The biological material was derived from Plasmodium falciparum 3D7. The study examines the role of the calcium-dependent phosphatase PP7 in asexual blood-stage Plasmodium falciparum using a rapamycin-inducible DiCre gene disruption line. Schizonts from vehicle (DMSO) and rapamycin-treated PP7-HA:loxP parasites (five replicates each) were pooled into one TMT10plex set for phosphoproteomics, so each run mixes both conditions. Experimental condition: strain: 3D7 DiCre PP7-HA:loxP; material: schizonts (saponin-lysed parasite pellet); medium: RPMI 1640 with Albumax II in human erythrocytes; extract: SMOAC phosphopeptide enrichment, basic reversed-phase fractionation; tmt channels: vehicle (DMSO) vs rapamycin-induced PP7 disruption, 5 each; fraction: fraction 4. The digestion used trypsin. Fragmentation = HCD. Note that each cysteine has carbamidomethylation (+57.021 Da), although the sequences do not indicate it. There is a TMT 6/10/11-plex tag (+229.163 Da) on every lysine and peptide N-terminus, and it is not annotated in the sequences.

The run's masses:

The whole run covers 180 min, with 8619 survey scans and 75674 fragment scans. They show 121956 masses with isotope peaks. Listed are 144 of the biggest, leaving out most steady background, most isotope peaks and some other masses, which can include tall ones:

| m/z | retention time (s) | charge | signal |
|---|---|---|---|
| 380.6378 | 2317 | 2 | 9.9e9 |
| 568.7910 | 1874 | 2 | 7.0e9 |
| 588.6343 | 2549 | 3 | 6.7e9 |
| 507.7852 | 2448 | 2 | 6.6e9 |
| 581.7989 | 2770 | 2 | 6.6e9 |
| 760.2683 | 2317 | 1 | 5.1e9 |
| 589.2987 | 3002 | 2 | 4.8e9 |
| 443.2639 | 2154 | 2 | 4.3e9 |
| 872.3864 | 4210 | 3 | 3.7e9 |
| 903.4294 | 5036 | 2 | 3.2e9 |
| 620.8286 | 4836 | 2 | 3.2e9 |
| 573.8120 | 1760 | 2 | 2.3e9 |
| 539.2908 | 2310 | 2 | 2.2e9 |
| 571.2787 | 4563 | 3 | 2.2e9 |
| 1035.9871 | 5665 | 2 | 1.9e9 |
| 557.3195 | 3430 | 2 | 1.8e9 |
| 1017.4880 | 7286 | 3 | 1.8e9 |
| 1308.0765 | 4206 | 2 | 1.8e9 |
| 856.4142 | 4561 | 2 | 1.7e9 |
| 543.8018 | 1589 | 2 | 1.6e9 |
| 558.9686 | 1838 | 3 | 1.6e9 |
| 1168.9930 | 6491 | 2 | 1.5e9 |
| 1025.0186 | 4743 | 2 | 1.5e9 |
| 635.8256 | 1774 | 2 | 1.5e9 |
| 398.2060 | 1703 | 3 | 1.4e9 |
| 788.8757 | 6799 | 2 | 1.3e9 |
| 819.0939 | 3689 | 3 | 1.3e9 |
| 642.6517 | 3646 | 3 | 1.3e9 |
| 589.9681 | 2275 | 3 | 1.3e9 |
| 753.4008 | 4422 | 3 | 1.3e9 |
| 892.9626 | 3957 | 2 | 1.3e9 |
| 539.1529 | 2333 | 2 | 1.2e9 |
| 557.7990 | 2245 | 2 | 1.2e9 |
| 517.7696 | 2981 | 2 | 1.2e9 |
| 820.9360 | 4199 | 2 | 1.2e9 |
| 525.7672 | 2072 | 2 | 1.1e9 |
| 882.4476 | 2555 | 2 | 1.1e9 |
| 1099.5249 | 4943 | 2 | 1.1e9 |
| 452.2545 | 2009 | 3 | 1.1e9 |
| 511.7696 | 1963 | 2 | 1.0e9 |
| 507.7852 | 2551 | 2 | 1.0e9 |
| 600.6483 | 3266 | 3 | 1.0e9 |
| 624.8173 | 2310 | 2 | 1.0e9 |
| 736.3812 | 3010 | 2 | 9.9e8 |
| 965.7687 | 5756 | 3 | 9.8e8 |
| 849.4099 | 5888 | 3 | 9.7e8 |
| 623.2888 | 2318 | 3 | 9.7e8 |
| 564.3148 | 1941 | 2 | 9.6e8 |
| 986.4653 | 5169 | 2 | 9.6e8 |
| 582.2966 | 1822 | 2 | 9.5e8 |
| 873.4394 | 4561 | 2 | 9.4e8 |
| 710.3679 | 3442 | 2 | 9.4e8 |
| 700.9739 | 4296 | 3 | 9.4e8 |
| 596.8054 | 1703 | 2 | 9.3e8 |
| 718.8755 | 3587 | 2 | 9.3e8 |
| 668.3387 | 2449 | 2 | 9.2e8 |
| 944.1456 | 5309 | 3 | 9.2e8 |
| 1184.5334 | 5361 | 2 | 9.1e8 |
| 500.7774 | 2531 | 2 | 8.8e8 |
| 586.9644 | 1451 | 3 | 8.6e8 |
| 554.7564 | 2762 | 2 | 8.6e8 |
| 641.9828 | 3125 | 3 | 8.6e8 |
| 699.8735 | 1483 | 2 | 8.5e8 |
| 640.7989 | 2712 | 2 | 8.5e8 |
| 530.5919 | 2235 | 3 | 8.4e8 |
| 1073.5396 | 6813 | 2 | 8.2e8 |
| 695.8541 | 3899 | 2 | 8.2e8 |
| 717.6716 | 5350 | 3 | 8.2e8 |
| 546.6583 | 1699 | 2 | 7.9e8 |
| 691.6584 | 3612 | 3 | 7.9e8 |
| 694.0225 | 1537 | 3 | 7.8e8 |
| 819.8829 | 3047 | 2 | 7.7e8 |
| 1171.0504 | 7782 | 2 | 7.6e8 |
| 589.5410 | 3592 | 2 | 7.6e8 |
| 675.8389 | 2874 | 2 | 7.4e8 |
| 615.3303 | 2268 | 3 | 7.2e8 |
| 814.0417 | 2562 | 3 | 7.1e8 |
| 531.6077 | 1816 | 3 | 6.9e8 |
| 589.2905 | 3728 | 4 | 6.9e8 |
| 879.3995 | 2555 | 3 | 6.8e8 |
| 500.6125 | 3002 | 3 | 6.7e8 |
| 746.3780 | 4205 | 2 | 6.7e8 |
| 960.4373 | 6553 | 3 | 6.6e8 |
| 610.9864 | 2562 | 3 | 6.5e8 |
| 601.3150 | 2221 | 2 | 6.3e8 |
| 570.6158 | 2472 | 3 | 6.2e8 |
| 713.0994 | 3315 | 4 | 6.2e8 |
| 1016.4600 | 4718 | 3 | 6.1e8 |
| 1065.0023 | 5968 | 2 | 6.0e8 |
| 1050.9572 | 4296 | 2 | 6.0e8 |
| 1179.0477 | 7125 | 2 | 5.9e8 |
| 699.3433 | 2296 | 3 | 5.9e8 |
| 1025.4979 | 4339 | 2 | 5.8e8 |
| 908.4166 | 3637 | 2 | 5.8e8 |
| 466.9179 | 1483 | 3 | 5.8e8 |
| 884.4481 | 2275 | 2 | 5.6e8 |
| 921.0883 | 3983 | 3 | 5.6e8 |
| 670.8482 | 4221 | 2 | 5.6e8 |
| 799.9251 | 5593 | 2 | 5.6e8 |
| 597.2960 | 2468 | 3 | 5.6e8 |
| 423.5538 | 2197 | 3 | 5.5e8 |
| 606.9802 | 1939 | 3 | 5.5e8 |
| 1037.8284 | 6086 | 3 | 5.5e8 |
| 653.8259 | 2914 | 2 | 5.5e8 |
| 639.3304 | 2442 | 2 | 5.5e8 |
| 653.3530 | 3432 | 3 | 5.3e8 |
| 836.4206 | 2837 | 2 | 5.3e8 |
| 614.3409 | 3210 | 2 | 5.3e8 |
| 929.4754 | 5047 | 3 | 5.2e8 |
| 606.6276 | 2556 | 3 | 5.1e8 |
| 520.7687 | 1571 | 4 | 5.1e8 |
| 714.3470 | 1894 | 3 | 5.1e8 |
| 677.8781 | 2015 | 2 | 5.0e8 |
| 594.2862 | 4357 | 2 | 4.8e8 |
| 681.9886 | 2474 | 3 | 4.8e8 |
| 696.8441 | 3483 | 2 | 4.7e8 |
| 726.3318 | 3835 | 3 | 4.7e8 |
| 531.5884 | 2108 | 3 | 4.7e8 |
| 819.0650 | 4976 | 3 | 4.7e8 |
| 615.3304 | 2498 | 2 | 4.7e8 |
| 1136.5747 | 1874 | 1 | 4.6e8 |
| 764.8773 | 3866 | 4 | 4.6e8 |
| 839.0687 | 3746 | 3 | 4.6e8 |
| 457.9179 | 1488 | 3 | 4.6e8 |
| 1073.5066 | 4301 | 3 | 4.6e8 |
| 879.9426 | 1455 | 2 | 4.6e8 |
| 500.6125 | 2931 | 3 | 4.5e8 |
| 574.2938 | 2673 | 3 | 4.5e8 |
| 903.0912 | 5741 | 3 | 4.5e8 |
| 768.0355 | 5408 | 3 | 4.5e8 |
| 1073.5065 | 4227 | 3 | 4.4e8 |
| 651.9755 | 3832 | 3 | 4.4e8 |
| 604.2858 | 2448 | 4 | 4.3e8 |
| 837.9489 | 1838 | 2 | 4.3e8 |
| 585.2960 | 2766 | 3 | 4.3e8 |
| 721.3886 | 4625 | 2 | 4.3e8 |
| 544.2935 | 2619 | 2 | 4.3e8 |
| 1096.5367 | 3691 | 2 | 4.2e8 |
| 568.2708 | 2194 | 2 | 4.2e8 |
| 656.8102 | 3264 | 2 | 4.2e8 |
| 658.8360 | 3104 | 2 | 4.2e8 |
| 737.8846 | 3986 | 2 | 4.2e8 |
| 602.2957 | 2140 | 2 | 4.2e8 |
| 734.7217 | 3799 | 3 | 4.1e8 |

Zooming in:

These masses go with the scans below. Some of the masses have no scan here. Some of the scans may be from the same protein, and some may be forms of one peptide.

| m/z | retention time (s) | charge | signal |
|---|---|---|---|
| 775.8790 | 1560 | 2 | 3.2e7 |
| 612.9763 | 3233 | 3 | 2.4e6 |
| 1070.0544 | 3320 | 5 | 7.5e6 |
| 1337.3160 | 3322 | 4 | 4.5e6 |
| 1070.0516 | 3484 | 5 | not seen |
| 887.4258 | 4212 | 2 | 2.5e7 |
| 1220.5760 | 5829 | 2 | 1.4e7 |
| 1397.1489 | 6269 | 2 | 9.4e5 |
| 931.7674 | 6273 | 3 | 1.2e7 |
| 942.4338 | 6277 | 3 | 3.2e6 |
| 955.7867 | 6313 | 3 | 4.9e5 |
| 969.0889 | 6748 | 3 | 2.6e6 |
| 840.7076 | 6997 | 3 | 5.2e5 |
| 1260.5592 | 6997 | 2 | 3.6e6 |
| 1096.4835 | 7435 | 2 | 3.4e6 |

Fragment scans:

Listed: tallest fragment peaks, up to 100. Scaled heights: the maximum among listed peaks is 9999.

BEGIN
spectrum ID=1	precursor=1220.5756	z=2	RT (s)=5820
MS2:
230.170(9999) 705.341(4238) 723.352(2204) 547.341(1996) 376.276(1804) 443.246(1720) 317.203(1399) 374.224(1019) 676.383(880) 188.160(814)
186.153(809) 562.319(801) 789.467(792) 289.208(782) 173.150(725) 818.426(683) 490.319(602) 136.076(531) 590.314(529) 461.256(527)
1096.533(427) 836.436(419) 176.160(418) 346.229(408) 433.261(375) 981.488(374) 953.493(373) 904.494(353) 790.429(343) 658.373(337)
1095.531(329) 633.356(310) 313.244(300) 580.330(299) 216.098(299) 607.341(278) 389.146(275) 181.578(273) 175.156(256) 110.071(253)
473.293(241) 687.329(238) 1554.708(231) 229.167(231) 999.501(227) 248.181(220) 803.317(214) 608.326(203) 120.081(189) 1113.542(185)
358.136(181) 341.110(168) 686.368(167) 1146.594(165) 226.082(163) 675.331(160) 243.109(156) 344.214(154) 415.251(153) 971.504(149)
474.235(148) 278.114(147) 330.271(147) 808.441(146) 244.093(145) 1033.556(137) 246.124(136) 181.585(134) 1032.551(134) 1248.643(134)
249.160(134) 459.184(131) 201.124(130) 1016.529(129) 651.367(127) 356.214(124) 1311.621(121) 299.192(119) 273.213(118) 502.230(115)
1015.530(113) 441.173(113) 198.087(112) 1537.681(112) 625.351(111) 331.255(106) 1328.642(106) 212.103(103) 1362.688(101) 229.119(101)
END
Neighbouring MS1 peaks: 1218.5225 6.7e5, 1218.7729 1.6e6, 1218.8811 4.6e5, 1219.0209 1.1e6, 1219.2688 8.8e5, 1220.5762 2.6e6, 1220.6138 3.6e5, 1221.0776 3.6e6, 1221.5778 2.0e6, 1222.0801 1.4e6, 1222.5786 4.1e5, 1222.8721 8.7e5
Sequence: SGSFDLYNT[Phospho]NQDIEGNK [firm, 99%]
Fragment matches: 120.081 -> F immonium; 136.076 -> Y immonium; 201.124 -> internal DL-CO; 216.098 -> internal QD-CO; 229.119 -> internal DL; 230.170 -> intact tag; 243.109 -> internal NQ; 244.093 -> internal QD; 278.114 -> internal YN; 289.208 -> a1; 317.203 -> b1; 346.229 -> a2; 356.214 -> b2-H2O; 358.136 -> internal NQD; 374.224 -> b2; 376.276 -> y1; 433.261 -> a3; 443.246 -> b3-H2O; 461.256 -> b3; 473.293 -> y2-NH3; 490.319 -> y2; 547.341 -> y3; 580.330 -> a4; 590.314 -> b4-H2O; 608.326 -> b4; 658.373 -> y4-H2O; 676.383 -> y4; 705.341 -> b5-H2O; 723.352 -> b5; 789.467 -> y5; 808.441 -> a6; 818.426 -> b6-H2O; 836.436 -> b6; 904.494 -> y6; 971.504 -> a7; 981.488 -> b7-H2O; 999.501 -> b7; 1015.530 -> y7-NH3; 1016.529 -> y7-NH3 isotope; 1032.551 -> y7; 1033.556 -> y7 isotope; 1095.531 -> b8-H2O; 1096.533 -> b8-H2O isotope; 1113.542 -> b8; 1146.594 -> y8

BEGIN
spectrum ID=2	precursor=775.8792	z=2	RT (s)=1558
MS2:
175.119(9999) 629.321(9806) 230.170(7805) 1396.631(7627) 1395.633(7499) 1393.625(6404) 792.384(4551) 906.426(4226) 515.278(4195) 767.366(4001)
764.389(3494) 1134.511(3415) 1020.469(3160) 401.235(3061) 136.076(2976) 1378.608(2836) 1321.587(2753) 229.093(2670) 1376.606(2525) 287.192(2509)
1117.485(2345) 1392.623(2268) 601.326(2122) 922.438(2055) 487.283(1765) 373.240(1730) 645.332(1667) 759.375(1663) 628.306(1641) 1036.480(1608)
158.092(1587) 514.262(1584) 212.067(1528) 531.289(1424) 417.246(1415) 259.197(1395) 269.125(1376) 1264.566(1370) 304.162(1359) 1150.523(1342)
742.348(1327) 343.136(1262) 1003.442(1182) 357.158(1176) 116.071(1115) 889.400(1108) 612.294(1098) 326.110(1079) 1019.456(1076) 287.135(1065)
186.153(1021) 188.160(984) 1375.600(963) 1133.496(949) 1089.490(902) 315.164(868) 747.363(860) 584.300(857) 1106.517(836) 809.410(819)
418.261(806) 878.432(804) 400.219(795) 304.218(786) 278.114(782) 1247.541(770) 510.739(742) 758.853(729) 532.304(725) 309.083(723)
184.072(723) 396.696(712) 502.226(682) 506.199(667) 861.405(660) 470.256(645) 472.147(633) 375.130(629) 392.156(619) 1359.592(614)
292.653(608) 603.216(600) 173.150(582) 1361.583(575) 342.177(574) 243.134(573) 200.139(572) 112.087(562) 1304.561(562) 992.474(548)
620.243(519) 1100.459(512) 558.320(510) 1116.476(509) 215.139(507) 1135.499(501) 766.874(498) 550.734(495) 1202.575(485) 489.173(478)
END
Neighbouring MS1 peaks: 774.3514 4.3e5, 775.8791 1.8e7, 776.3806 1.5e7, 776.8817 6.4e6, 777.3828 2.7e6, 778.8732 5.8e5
Sequence: GNNNYNNNLER [firm, 99%]
Fragment matches: 112.087 -> R-NH3 immonium; 136.076 -> Y immonium; 158.092 -> y1-NH3; 175.119 -> y1; 215.139 -> internal LE-CO; 229.093 -> internal NN; 230.170 -> intact tag; 243.134 -> internal LE; 259.197 -> a1; 278.114 -> internal NY; 287.135 -> y2-NH3; 287.192 -> b1; 304.162 -> y2; 342.177 -> internal NNL; 343.136 -> internal NNN; 373.240 -> a2; 392.156 -> internal NNY; 400.219 -> y3-NH3; 401.235 -> b2; 417.246 -> y3; 487.283 -> a3; 506.199 -> internal NNNY; 514.262 -> y4-NH3; 515.278 -> b3; 531.289 -> y4; 601.326 -> a4; 612.294 -> b4-NH3; 628.306 -> y5-NH3; 629.321 -> b4; 645.332 -> y5; 742.348 -> y6-NH3; 759.375 -> y6; 764.389 -> a5; 766.874 -> precursor-H2O^2; 767.366 -> precursor-NH3^2; 792.384 -> b5; 878.432 -> a6; 889.400 -> b6-NH3; 906.426 -> b6; 922.438 -> y7; 992.474 -> a7; 1003.442 -> b7-NH3; 1019.456 -> y8-NH3; 1020.469 -> b7; 1036.480 -> y8; 1106.517 -> a8; 1117.485 -> b8-NH3; 1133.496 -> y9-NH3; 1134.511 -> b8; 1150.523 -> y9; 1247.541 -> y10-NH3; 1264.566 -> y10

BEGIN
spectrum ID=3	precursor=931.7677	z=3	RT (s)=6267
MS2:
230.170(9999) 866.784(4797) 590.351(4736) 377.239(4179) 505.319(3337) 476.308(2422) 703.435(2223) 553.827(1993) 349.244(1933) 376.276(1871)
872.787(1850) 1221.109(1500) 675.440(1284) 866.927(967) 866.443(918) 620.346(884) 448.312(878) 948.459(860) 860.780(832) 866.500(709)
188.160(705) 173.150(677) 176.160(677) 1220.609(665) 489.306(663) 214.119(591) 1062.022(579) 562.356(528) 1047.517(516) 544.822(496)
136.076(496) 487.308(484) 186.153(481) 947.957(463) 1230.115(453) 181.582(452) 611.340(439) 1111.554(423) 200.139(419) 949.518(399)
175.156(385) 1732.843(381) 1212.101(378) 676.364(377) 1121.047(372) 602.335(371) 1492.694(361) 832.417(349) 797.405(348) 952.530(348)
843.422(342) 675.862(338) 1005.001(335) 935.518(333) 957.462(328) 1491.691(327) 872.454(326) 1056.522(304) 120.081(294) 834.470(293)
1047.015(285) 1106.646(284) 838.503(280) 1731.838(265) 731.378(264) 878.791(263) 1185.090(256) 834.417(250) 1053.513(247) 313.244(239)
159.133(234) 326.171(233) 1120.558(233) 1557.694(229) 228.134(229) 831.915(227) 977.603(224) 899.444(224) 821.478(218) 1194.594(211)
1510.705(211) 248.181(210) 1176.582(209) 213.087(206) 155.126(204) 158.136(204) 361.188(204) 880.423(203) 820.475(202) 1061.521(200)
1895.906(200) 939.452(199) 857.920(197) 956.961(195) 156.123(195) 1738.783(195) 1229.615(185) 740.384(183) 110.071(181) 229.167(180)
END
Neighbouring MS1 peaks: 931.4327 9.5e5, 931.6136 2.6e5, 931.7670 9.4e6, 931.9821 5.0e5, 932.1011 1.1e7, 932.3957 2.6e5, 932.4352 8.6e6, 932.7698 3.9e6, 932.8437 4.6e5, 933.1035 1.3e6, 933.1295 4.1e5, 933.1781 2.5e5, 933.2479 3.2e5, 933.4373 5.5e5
Sequence: FVNIYS[Phospho]S[Phospho]NEEDEKDEK [firm, 99%]
Fragment matches: 120.081 -> F immonium; 136.076 -> Y immonium; 200.139 -> internal NI-CO; 214.119 -> internal VN; 228.134 -> internal NI; 230.170 -> intact tag; 349.244 -> a1; 376.276 -> y1; 377.239 -> b1; 448.312 -> a2; 476.308 -> b2; 487.308 -> y2-H2O; 489.306 -> y4^2; 505.319 -> y2; 544.822 -> y5-H2O^2; 553.827 -> y5^2; 562.356 -> a3; 590.351 -> b3; 602.335 -> y3-H2O; 611.340 -> y6^2; 620.346 -> y3; 675.440 -> a4; 675.862 -> y7^2; 676.364 -> y7^2 isotope; 703.435 -> b4; 731.378 -> y8-H2O^2; 740.384 -> y8^2; 797.405 -> y9^2; 831.915 -> y10-H3PO4^2; 832.417 -> y10-H3PO4^2 isotope; 838.503 -> a5; 866.500 -> b5; 935.518 -> b6-H3PO4; 977.603 -> y4; 1106.646 -> y5

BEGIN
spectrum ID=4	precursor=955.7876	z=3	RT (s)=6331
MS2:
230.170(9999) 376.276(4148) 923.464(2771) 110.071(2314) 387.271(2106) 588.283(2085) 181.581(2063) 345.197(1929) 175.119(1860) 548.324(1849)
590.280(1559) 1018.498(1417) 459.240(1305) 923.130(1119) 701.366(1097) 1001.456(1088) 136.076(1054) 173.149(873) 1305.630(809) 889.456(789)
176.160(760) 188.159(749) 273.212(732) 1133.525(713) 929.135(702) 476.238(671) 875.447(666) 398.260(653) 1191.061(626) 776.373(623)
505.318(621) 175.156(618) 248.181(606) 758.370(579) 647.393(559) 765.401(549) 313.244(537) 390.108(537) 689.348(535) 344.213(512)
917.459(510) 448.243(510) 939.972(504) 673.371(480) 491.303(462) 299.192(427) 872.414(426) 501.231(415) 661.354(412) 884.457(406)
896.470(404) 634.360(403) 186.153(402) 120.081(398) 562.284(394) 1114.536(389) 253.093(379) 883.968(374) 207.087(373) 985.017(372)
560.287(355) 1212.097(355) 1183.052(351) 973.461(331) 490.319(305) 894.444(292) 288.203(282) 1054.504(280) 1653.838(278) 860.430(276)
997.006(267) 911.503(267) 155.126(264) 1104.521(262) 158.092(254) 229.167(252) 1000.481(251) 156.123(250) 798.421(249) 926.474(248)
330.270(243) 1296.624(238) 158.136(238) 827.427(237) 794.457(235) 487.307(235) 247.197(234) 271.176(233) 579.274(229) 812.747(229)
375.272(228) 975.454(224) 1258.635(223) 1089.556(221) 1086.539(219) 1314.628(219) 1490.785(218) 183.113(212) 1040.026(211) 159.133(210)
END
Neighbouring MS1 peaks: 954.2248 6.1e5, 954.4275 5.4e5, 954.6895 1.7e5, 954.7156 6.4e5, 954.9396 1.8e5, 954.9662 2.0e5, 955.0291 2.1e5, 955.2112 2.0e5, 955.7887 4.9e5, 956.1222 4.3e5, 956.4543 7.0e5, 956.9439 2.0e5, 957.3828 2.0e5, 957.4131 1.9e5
Sequence: DMNVS[Phospho]NEIYKDEICNDVIR [firm, 99%]
Fragment matches: 136.076 -> Y immonium; 158.092 -> y1-NH3; 175.119 -> y1; 230.170 -> intact tag; 271.176 -> y2-NH3; 288.203 -> y2; 345.197 -> b1; 387.271 -> y3; 390.108 -> internal CND; 448.243 -> a2; 476.238 -> b2; 562.284 -> a3; 590.280 -> b3; 661.354 -> a4; 689.348 -> b4; 758.370 -> b5-H3PO4; 765.401 -> internal YKDE; 776.373 -> y6; 827.427 -> y11^2; 872.414 -> b6-H3PO4; 875.447 -> b11-H3PO4^2; 883.968 -> y12^2; 889.456 -> y7; 923.130 -> precursor-H3PO4^3; 923.464 -> precursor-H3PO4^3 isotope; 939.972 -> b12-H3PO4^2; 997.006 -> y14-NH3^2; 1000.481 -> y8-H2O; 1001.456 -> b7-H3PO4; 1018.498 -> y8; 1040.026 -> y15-H3PO4^2; 1089.556 -> y16-H3PO4^2; 1114.536 -> b8-H3PO4; 1133.525 -> y9; 1191.061 -> b16-H3PO4^2; 1212.097 -> y18-H3PO4^2; 1490.785 -> y10; 1653.838 -> y11

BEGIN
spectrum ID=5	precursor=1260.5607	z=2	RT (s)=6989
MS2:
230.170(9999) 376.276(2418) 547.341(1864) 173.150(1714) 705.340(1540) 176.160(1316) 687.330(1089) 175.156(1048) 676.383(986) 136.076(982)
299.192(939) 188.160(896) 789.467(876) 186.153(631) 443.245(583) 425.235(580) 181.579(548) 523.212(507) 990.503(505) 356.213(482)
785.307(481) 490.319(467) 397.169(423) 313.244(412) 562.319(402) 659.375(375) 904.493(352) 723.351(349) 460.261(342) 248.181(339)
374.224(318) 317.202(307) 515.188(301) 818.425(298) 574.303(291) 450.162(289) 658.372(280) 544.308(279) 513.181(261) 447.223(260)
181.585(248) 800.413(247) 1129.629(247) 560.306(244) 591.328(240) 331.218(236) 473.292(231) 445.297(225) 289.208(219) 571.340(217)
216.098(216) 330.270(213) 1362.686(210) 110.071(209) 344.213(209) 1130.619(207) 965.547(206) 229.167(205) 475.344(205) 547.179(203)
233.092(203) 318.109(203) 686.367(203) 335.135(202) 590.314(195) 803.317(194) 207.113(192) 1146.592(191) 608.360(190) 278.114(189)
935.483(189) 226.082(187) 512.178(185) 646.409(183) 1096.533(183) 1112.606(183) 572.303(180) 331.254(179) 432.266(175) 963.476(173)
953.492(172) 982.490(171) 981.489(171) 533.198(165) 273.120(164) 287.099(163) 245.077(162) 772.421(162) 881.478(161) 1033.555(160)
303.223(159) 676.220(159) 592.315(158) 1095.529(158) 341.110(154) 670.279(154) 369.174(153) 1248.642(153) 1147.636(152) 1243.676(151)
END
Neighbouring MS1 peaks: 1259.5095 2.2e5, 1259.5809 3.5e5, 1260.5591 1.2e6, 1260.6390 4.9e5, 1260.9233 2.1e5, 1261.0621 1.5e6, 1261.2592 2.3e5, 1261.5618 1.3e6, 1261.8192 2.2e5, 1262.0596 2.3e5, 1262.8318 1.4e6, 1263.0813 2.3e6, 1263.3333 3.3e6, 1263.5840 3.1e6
Relative to scan 1, this peptide measures about 79.97 Da heavier. Recurring here: scan 1's y1, y2, y3, y4, y5, y6 and y8. Moved by the same mass: scan 1's b1 to 397.169, b5 to 803.317.
Sequence: S[Phospho]GSFDLYNT[Phospho]NQDIEGNK [good, 85%] / SGS[Phospho]FDLYNT[Phospho]NQDIEGNK [speculative, 10%]
Fragment matches (best match): 136.076 -> Y immonium; 230.170 -> intact tag; 356.213 -> b2-H3PO4; 369.174 -> a1; 376.276 -> y1; 397.169 -> b1; 443.245 -> b3-H3PO4; 473.292 -> y2-NH3; 490.319 -> y2; 523.212 -> b3-H2O; 547.341 -> y3; 590.314 -> b4-H3PO4; 658.372 -> y4-H2O; 670.279 -> b4-H2O; 676.383 -> y4; 705.340 -> b5-H3PO4; 785.307 -> b5-H2O; 789.467 -> y5; 803.317 -> b5; 818.425 -> b6-H3PO4; 904.493 -> y6; 981.489 -> b7-H3PO4; 982.490 -> b7-H3PO4 isotope; 1095.529 -> b8-H3PO4; 1096.533 -> b8-H3PO4 isotope; 1146.592 -> y8

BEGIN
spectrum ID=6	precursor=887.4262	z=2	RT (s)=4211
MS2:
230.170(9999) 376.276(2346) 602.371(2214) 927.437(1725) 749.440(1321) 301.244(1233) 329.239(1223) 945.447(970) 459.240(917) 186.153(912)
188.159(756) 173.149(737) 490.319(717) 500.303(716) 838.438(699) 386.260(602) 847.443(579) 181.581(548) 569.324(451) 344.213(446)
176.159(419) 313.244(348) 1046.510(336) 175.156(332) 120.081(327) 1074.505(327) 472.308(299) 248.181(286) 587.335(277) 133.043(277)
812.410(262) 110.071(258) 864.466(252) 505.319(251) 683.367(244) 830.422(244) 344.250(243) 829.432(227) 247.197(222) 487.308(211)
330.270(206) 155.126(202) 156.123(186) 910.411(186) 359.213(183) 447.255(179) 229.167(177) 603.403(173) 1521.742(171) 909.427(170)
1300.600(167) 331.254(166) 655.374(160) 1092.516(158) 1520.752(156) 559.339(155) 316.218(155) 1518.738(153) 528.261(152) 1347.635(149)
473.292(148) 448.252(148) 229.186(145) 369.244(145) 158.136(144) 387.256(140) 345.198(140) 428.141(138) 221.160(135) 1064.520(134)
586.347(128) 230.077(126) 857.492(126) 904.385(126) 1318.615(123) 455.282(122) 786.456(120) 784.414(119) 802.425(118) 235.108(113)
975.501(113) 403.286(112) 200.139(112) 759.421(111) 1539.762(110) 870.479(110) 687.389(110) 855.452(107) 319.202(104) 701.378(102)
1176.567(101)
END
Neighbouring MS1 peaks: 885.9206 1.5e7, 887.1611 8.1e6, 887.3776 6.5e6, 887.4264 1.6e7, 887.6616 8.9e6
Sequence: VGNS[Phospho]NEDFPEK [firm, 99%]
Fragment matches: 120.081 -> F immonium; 230.170 -> intact tag; 301.244 -> a1; 329.239 -> b1; 376.276 -> y1; 386.260 -> b2; 472.308 -> a3; 487.308 -> y2-H2O; 500.303 -> b3; 505.319 -> y2; 569.324 -> b4-H3PO4; 602.371 -> y3; 683.367 -> b5-H3PO4; 749.440 -> y4; 812.410 -> b6-H3PO4; 838.438 -> precursor-H3PO4^2; 847.443 -> y5-NH3; 864.466 -> y5; 927.437 -> b7-H3PO4; 975.501 -> y6-H2O; 1074.505 -> b8-H3PO4; 1176.567 -> y8-H3PO4; 1300.600 -> b10-H3PO4; 1347.635 -> y10-H3PO4

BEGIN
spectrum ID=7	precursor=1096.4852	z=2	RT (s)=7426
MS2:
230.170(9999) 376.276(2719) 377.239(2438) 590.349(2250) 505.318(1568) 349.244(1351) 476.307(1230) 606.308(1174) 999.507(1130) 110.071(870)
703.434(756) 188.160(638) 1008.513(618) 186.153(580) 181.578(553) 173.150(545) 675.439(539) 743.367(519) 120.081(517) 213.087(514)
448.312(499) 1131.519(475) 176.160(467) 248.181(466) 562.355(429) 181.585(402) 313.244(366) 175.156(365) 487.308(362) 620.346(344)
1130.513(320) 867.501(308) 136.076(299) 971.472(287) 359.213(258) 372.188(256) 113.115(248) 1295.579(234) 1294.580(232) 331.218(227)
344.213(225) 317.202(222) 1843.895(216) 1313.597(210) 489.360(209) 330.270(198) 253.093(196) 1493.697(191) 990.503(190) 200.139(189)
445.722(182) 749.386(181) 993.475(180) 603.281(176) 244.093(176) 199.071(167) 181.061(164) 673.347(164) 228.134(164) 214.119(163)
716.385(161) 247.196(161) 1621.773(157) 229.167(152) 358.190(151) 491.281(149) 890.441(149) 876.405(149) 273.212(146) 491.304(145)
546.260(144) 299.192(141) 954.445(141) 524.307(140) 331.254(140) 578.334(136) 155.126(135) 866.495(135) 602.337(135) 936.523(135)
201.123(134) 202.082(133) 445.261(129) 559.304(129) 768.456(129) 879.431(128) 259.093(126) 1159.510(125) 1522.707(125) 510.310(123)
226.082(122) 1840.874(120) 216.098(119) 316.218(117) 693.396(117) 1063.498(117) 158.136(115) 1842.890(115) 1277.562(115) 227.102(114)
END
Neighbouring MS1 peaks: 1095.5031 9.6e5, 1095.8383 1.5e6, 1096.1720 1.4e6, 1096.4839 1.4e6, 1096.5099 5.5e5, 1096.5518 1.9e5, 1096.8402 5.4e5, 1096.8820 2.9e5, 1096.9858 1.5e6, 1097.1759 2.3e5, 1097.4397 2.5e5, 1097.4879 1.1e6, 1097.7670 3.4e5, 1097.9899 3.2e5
Against scan 3, this peptide measures about 601.33 Da lighter. The peaks in common include that scan's b1, b2, b3, b4, b5, y1, y2 and y3.
Sequence: FVNIYS[Phospho]S[Phospho]NEEDEK [good, 90%] / FVNIY[Phospho]S[Phospho]SNEEDEK [speculative, 5%]
Fragment matches (best match): 120.081 -> F immonium; 136.076 -> Y immonium; 230.170 -> intact tag; 349.244 -> a1; 376.276 -> y1; 377.239 -> b1; 448.312 -> a2; 476.307 -> b2; 487.308 -> y2-H2O; 505.318 -> y2; 562.355 -> a3; 590.349 -> b3; 602.337 -> y3-H2O; 620.346 -> y3; 675.439 -> a4; 703.434 -> b4; 749.386 -> y4; 866.495 -> b5

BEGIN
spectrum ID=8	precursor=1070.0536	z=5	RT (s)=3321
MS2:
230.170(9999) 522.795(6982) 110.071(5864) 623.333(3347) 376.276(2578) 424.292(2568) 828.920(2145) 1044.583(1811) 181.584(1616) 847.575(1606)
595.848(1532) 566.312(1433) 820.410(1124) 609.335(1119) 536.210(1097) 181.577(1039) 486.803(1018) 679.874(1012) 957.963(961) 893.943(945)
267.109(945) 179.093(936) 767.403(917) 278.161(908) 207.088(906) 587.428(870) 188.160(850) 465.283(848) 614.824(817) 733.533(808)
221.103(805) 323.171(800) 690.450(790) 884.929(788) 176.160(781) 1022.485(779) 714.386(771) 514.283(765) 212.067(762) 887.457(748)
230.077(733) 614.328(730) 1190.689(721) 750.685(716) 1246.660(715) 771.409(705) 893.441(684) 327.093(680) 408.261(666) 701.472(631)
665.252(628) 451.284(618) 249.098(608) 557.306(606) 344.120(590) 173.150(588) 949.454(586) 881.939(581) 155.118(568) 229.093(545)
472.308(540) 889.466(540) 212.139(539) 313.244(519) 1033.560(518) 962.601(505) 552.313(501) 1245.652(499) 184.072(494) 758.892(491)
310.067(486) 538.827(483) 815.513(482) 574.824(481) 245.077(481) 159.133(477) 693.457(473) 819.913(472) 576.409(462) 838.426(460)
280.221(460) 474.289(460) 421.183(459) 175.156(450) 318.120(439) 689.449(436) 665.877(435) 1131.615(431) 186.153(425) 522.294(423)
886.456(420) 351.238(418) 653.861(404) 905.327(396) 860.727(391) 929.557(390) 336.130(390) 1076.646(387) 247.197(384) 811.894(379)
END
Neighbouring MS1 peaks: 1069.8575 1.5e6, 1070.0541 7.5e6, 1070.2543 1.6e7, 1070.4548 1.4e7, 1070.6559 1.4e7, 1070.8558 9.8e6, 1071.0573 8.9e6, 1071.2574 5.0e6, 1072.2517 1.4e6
Sequence: KNNNDSNLS[Phospho]NDEEEHS[Phospho]VDDEGS[Phospho]INNDNDNNDNNDNKK [firm, 98%]
Fragment matches: 110.071 -> H immonium; 229.093 -> internal NN; 230.077 -> internal ND; 230.170 -> intact tag; 245.077 -> internal DE; 249.098 -> internal EH-H2O; 267.109 -> internal EH; 344.120 -> internal NND; 351.238 -> b2^2; 376.276 -> y1; 408.261 -> b3^2; 424.292 -> y3^2; 465.283 -> b4^2; 472.308 -> internal NK; 514.283 -> b5-NH3^2; 522.795 -> b5^2; 538.827 -> y5^2; 557.306 -> b6-H2O^2; 566.312 -> b6^2; 587.428 -> b1; 595.848 -> y6^2; 614.328 -> b7-H2O^2; 614.824 -> b7-NH3^2; 623.333 -> b7^2; 679.874 -> b8^2; 701.472 -> b2; 714.386 -> b9-H3PO4^2; 733.533 -> y2; 758.892 -> y9-NH3^2; 767.403 -> y9^2; 771.409 -> b10-H3PO4^2; 815.513 -> b3; 828.920 -> b11-H3PO4^2; 847.575 -> y3; 881.939 -> y11^2; 893.441 -> b12-H3PO4^2; 893.943 -> b12-H3PO4^2 isotope; 929.557 -> b4; 957.963 -> b13-H3PO4^2; 962.601 -> y4; 1022.485 -> b14-H3PO4^2; 1044.583 -> b5; 1076.646 -> y5; 1131.615 -> b6; 1190.689 -> y6; 1245.652 -> b7; 1246.660 -> b7 isotope

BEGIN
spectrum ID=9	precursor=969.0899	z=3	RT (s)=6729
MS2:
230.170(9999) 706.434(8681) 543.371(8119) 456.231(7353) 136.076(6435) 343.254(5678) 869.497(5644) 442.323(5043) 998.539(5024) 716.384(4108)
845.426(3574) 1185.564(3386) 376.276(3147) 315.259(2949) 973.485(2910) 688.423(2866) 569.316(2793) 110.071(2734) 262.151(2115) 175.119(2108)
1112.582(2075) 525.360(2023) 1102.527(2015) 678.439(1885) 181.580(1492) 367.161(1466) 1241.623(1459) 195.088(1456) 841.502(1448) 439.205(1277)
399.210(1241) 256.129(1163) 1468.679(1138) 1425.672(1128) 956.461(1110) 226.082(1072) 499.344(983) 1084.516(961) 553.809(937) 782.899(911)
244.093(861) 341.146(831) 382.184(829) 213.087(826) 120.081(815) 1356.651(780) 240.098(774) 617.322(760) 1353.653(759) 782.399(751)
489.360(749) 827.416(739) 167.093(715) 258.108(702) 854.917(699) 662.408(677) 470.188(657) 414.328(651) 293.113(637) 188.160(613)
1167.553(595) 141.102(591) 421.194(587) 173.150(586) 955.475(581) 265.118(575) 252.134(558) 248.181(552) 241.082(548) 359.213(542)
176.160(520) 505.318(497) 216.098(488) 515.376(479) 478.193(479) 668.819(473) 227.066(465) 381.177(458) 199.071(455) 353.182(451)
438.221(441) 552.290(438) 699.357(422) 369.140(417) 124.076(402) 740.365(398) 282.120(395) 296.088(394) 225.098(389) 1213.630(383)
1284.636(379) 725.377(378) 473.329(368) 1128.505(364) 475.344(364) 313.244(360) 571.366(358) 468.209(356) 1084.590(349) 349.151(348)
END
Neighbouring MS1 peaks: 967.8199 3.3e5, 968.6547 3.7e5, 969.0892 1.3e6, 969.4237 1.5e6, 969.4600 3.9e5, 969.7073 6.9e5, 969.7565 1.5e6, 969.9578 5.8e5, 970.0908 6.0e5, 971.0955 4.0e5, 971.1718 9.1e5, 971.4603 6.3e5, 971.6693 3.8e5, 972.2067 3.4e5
Sequence: IVTYYENEDS[Phospho]VT[Phospho]EQEFIGHSR [firm, 99%]
Fragment matches: 110.071 -> H immonium; 120.081 -> F immonium; 136.076 -> Y immonium; 167.093 -> internal GH-CO; 175.119 -> y1; 195.088 -> internal GH; 216.098 -> internal EN-CO; 225.098 -> internal HS; 226.082 -> internal EN-H2O; 230.170 -> intact tag; 240.098 -> internal EQ-H2O; 244.093 -> internal EN; 258.108 -> internal EQ; 262.151 -> y2; 265.118 -> internal TY; 282.120 -> internal GHS; 293.113 -> internal YE; 315.259 -> a1; 343.254 -> b1; 382.184 -> y3-NH3; 399.210 -> y3; 414.328 -> a2; 438.221 -> y4-H2O; 439.205 -> y4-NH3; 442.323 -> b2; 456.231 -> y4; 515.376 -> a3; 525.360 -> b3-H2O; 543.371 -> b3; 552.290 -> y5-NH3; 569.316 -> y5; 678.439 -> a4; 688.423 -> b4-H2O; 699.357 -> y6-NH3; 706.434 -> b4; 716.384 -> y6; 827.416 -> y7-H2O; 841.502 -> a5; 845.426 -> y7; 869.497 -> b5; 955.475 -> y8-H2O; 956.461 -> y8-NH3; 973.485 -> y8; 998.539 -> b6; 1084.516 -> y9-H2O; 1084.590 -> a7; 1102.527 -> y9; 1112.582 -> b7; 1185.564 -> y10-H3PO4; 1213.630 -> a8; 1241.623 -> b8; 1284.636 -> y11-H3PO4; 1356.651 -> b9; 1425.672 -> b10-H3PO4

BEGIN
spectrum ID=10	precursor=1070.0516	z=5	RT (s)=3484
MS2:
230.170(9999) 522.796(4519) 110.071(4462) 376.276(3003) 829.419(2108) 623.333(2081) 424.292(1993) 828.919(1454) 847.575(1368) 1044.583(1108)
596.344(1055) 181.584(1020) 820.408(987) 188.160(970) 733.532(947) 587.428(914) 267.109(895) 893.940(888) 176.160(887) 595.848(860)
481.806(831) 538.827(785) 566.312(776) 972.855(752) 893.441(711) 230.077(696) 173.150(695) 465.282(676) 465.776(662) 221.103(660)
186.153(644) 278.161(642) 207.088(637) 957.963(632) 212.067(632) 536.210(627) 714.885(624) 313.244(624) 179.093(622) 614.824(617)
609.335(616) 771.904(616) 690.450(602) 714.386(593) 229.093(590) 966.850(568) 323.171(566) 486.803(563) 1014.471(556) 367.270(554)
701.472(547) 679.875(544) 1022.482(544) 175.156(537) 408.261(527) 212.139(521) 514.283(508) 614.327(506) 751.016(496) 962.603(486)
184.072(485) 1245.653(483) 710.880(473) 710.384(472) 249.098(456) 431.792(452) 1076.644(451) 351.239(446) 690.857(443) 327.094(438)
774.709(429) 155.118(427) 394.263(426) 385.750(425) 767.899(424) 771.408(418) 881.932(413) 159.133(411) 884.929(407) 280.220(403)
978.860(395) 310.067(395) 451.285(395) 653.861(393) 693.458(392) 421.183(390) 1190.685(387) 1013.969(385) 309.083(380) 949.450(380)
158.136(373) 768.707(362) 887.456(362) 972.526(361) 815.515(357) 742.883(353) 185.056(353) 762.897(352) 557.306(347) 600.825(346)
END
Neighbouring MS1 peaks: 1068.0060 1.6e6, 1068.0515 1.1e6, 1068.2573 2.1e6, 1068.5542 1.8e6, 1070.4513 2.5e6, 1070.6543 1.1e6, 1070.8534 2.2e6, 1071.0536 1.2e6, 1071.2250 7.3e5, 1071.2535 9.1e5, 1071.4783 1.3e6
Same precursor as scan 8, but 3 min later. Shared peaks include scan 8's y3, y3^2, y4, y5, y5^2, y6, y6^2 and y11^2.
Sequence: KNNNDSNLS[Phospho]NDEEEHS[Phospho]VDDEGS[Phospho]INNDNDNNDNNDNKK [firm, 98%]
Fragment matches: 110.071 -> H immonium; 229.093 -> internal NN; 230.077 -> internal ND; 230.170 -> intact tag; 249.098 -> internal EH-H2O; 267.109 -> internal EH; 351.239 -> b2^2; 367.270 -> y2^2; 376.276 -> y1; 408.261 -> b3^2; 424.292 -> y3^2; 465.282 -> b4^2; 481.806 -> y4^2; 514.283 -> b5-NH3^2; 522.796 -> b5^2; 538.827 -> y5^2; 557.306 -> b6-H2O^2; 566.312 -> b6^2; 587.428 -> b1; 595.848 -> y6^2; 596.344 -> y6^2 isotope; 614.327 -> b7-H2O^2; 614.824 -> b7-NH3^2; 623.333 -> b7^2; 679.875 -> b8^2; 701.472 -> b2; 710.384 -> y8^2; 710.880 -> y8^2 isotope; 714.386 -> b9-H3PO4^2; 714.885 -> b9-H3PO4^2 isotope; 733.532 -> y2; 771.408 -> b10-H3PO4^2; 771.904 -> b10-H3PO4^2 isotope; 815.515 -> b3; 828.919 -> b11-H3PO4^2; 829.419 -> b11-H3PO4^2 isotope; 847.575 -> y3; 881.932 -> y11^2; 893.441 -> b12-H3PO4^2; 893.940 -> b12-H3PO4^2 isotope; 957.963 -> b13-H3PO4^2; 962.603 -> y4; 1022.482 -> b14-H3PO4^2; 1044.583 -> b5; 1076.644 -> y5; 1190.685 -> y6; 1245.653 -> b7

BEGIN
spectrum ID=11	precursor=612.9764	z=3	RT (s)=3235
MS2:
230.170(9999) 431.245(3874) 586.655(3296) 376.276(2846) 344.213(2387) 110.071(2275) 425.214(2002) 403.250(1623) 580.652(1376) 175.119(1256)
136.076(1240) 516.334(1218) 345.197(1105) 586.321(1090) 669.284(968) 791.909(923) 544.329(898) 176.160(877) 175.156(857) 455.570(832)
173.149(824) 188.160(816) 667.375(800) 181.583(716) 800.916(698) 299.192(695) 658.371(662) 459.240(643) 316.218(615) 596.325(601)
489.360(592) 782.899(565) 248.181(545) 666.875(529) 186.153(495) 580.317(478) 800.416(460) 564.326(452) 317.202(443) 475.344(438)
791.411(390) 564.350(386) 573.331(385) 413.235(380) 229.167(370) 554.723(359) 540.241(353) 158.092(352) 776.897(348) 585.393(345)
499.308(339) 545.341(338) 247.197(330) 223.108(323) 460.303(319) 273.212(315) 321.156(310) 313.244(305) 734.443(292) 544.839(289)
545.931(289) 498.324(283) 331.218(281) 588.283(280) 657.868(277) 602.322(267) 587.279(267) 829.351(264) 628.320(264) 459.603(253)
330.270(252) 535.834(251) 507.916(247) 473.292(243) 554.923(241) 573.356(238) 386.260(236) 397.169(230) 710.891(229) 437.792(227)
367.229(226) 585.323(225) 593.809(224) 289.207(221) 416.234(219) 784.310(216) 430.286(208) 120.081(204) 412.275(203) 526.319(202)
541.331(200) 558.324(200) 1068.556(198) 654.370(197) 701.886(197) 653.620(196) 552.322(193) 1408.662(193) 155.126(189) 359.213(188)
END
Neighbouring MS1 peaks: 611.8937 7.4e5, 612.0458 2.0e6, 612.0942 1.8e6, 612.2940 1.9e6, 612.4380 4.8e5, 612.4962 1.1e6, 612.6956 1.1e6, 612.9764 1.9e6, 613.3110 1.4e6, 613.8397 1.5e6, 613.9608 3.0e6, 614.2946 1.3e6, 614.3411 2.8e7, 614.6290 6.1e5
Sequence: SIS[Phospho]KVDEDSYR [fair, 80%] / S[Phospho]ISKVDEDSYR [speculative, 10%]
Fragment matches (best match): 136.076 -> Y immonium; 158.092 -> y1-NH3; 175.119 -> y1; 230.170 -> intact tag; 289.207 -> a1; 317.202 -> b1; 321.156 -> y2-NH3; 412.275 -> b2-H2O; 425.214 -> y3; 430.286 -> b2; 499.308 -> b3-H3PO4; 535.834 -> b6-H3PO4^2; 540.241 -> y4; 580.317 -> precursor-H3PO4^3; 657.868 -> b8-H3PO4^2; 669.284 -> y5; 784.310 -> y6

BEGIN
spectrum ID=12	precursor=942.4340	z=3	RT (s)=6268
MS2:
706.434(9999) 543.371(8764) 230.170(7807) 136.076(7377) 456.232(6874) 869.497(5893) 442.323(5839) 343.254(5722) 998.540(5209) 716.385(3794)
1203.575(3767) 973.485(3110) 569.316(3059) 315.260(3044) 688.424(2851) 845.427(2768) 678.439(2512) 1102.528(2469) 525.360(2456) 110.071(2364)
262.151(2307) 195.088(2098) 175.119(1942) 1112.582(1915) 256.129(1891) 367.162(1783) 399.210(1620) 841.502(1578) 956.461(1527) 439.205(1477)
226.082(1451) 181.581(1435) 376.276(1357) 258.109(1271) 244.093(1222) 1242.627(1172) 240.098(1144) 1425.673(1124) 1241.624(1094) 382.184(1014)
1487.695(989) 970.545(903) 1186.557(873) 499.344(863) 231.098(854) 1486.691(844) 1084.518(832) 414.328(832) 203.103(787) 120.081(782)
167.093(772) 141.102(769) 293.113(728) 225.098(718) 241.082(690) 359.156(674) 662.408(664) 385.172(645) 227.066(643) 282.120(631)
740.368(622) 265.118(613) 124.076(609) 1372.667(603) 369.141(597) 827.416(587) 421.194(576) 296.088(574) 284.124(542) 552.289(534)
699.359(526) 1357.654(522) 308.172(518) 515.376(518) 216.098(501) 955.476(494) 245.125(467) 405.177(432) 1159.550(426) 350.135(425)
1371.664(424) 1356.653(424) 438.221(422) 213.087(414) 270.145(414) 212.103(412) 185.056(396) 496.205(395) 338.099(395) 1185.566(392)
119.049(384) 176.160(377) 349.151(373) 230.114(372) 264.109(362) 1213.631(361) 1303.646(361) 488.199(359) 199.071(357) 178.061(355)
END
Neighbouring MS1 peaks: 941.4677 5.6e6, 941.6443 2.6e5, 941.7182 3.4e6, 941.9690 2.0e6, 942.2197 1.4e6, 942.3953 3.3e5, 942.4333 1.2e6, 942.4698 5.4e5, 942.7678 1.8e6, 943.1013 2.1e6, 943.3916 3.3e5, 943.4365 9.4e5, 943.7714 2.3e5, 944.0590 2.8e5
Against scan 9, this peptide measures about 79.97 Da lighter. The peaks in common include that scan's y2, y3, y4, y5, y6, y7, y8 and y9.
Sequence: IVTYYENEDS[Phospho]VTEQEFIGHSR [firm, 98%]
Fragment matches: 110.071 -> H immonium; 120.081 -> F immonium; 136.076 -> Y immonium; 167.093 -> internal GH-CO; 175.119 -> y1; 195.088 -> internal GH; 203.103 -> internal TE-CO; 213.087 -> internal TE-H2O; 216.098 -> internal EN-CO; 225.098 -> internal HS; 226.082 -> internal EN-H2O; 230.114 -> internal EQ-CO; 230.170 -> intact tag; 231.098 -> internal TE; 240.098 -> internal EQ-H2O; 244.093 -> internal EN; 245.125 -> y2-NH3; 258.109 -> internal EQ; 262.151 -> y2; 264.109 -> internal GHS-H2O; 265.118 -> internal TY; 282.120 -> internal GHS; 293.113 -> internal YE; 308.172 -> internal IGH; 315.260 -> a1; 343.254 -> b1; 359.156 -> internal TEQ; 382.184 -> y3-NH3; 399.210 -> y3; 405.177 -> internal QEF; 414.328 -> a2; 438.221 -> y4-H2O; 439.205 -> y4-NH3; 442.323 -> b2; 456.232 -> y4; 488.199 -> internal TEQE; 515.376 -> a3; 525.360 -> b3-H2O; 543.371 -> b3; 552.289 -> y5-NH3; 569.316 -> y5; 678.439 -> a4; 688.424 -> b4-H2O; 699.359 -> y6-NH3; 706.434 -> b4; 716.385 -> y6; 827.416 -> y7-H2O; 841.502 -> a5; 845.427 -> y7; 869.497 -> b5; 955.476 -> y8-H2O; 956.461 -> y8-NH3; 970.545 -> a6; 973.485 -> y8; 998.540 -> b6; 1084.518 -> y9-H2O; 1102.528 -> y9; 1112.582 -> b7; 1185.566 -> y10-H2O; 1186.557 -> y10-NH3; 1203.575 -> y10; 1213.631 -> a8; 1241.624 -> b8; 1242.627 -> b8 isotope; 1356.653 -> b9; 1357.654 -> b9 isotope; 1371.664 -> y12-H3PO4; 1372.667 -> y12-H3PO4 isotope; 1425.673 -> b10-H3PO4; 1486.691 -> y13-H3PO4; 1487.695 -> y13-H3PO4 isotope

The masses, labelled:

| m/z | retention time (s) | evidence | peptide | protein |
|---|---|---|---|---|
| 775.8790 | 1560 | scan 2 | GNNNYNNNLER | Duffy binding-like merozoite surface protein (Q8IJ52) |
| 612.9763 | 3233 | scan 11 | SIS[Phospho]KVDEDSYR (site uncertain) | Duffy binding-like merozoite surface protein (Q8IJ52) |
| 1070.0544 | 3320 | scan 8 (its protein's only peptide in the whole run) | KNNNDSNLS[Phospho]NDEEEHS[Phospho]VDDEGS[Phospho]INNDNDNNDNNDNKK | 60S ribosomal protein L7ae/L30e, putative (Q8I1P0) (rests on one peptide) |
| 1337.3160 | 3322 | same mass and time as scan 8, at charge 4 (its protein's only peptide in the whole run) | KNNNDSNLS[Phospho]NDEEEHS[Phospho]VDDEGS[Phospho]INNDNDNNDNNDNKK | 60S ribosomal protein L7ae/L30e, putative (Q8I1P0) (rests on one peptide) |
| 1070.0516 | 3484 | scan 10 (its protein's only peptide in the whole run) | KNNNDSNLS[Phospho]NDEEEHS[Phospho]VDDEGS[Phospho]INNDNDNNDNNDNKK | 60S ribosomal protein L7ae/L30e, putative (Q8I1P0) (rests on one peptide) |
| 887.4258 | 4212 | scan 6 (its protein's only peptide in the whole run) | VGNS[Phospho]NEDFPEK | DnaJ protein, putative (Q8IEP3) (rests on one peptide) |
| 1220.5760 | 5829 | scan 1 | SGSFDLYNT[Phospho]NQDIEGNK | 3'-5' exonuclease domain-containing protein (Q8IBH8) |
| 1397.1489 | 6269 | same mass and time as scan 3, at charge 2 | FVNIYS[Phospho]S[Phospho]NEEDEKDEK | Phosphatidylinositol 4-kinase, putative (B9ZSJ6) |
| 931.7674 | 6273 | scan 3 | FVNIYS[Phospho]S[Phospho]NEEDEKDEK | Phosphatidylinositol 4-kinase, putative (B9ZSJ6) |
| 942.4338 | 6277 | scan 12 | IVTYYENEDS[Phospho]VTEQEFIGHSR | Phosphatidylinositol 4-kinase, putative (B9ZSJ6) |
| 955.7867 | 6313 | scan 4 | DMNVS[Phospho]NEIYKDEICNDVIR | 3'-5' exonuclease domain-containing protein (Q8IBH8) |
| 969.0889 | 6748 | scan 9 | IVTYYENEDS[Phospho]VT[Phospho]EQEFIGHSR | Phosphatidylinositol 4-kinase, putative (B9ZSJ6) |
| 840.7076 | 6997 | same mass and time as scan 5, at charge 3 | S[Phospho]GSFDLYNT[Phospho]NQDIEGNK (site uncertain) | 3'-5' exonuclease domain-containing protein (Q8IBH8) |
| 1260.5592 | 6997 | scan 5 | S[Phospho]GSFDLYNT[Phospho]NQDIEGNK (site uncertain) | 3'-5' exonuclease domain-containing protein (Q8IBH8) |
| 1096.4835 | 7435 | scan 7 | FVNIYS[Phospho]S[Phospho]NEEDEK (site uncertain) | Phosphatidylinositol 4-kinase, putative (B9ZSJ6) |

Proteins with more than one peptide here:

- Scans 1, 4 and 5: 2 peptides of 3'-5' exonuclease domain-containing protein (PF3D7_0727900, Q8IBH8). These scans cover residues 1041-1057 and 1086-1104 of its 1923 residues.
- Scans 2 and 11: 2 peptides of Duffy binding-like merozoite surface protein (PF3D7_1035700, Q8IJ52). These scans cover residues 517-527 and 637-647 of its 697 residues.
- Scans 3, 7, 9 and 12: 3 peptides of Phosphatidylinositol 4-kinase, putative (PF3D7_0419900, B9ZSJ6). These scans cover residues 4657-4672 and 4786-4806 of its 5035 residues.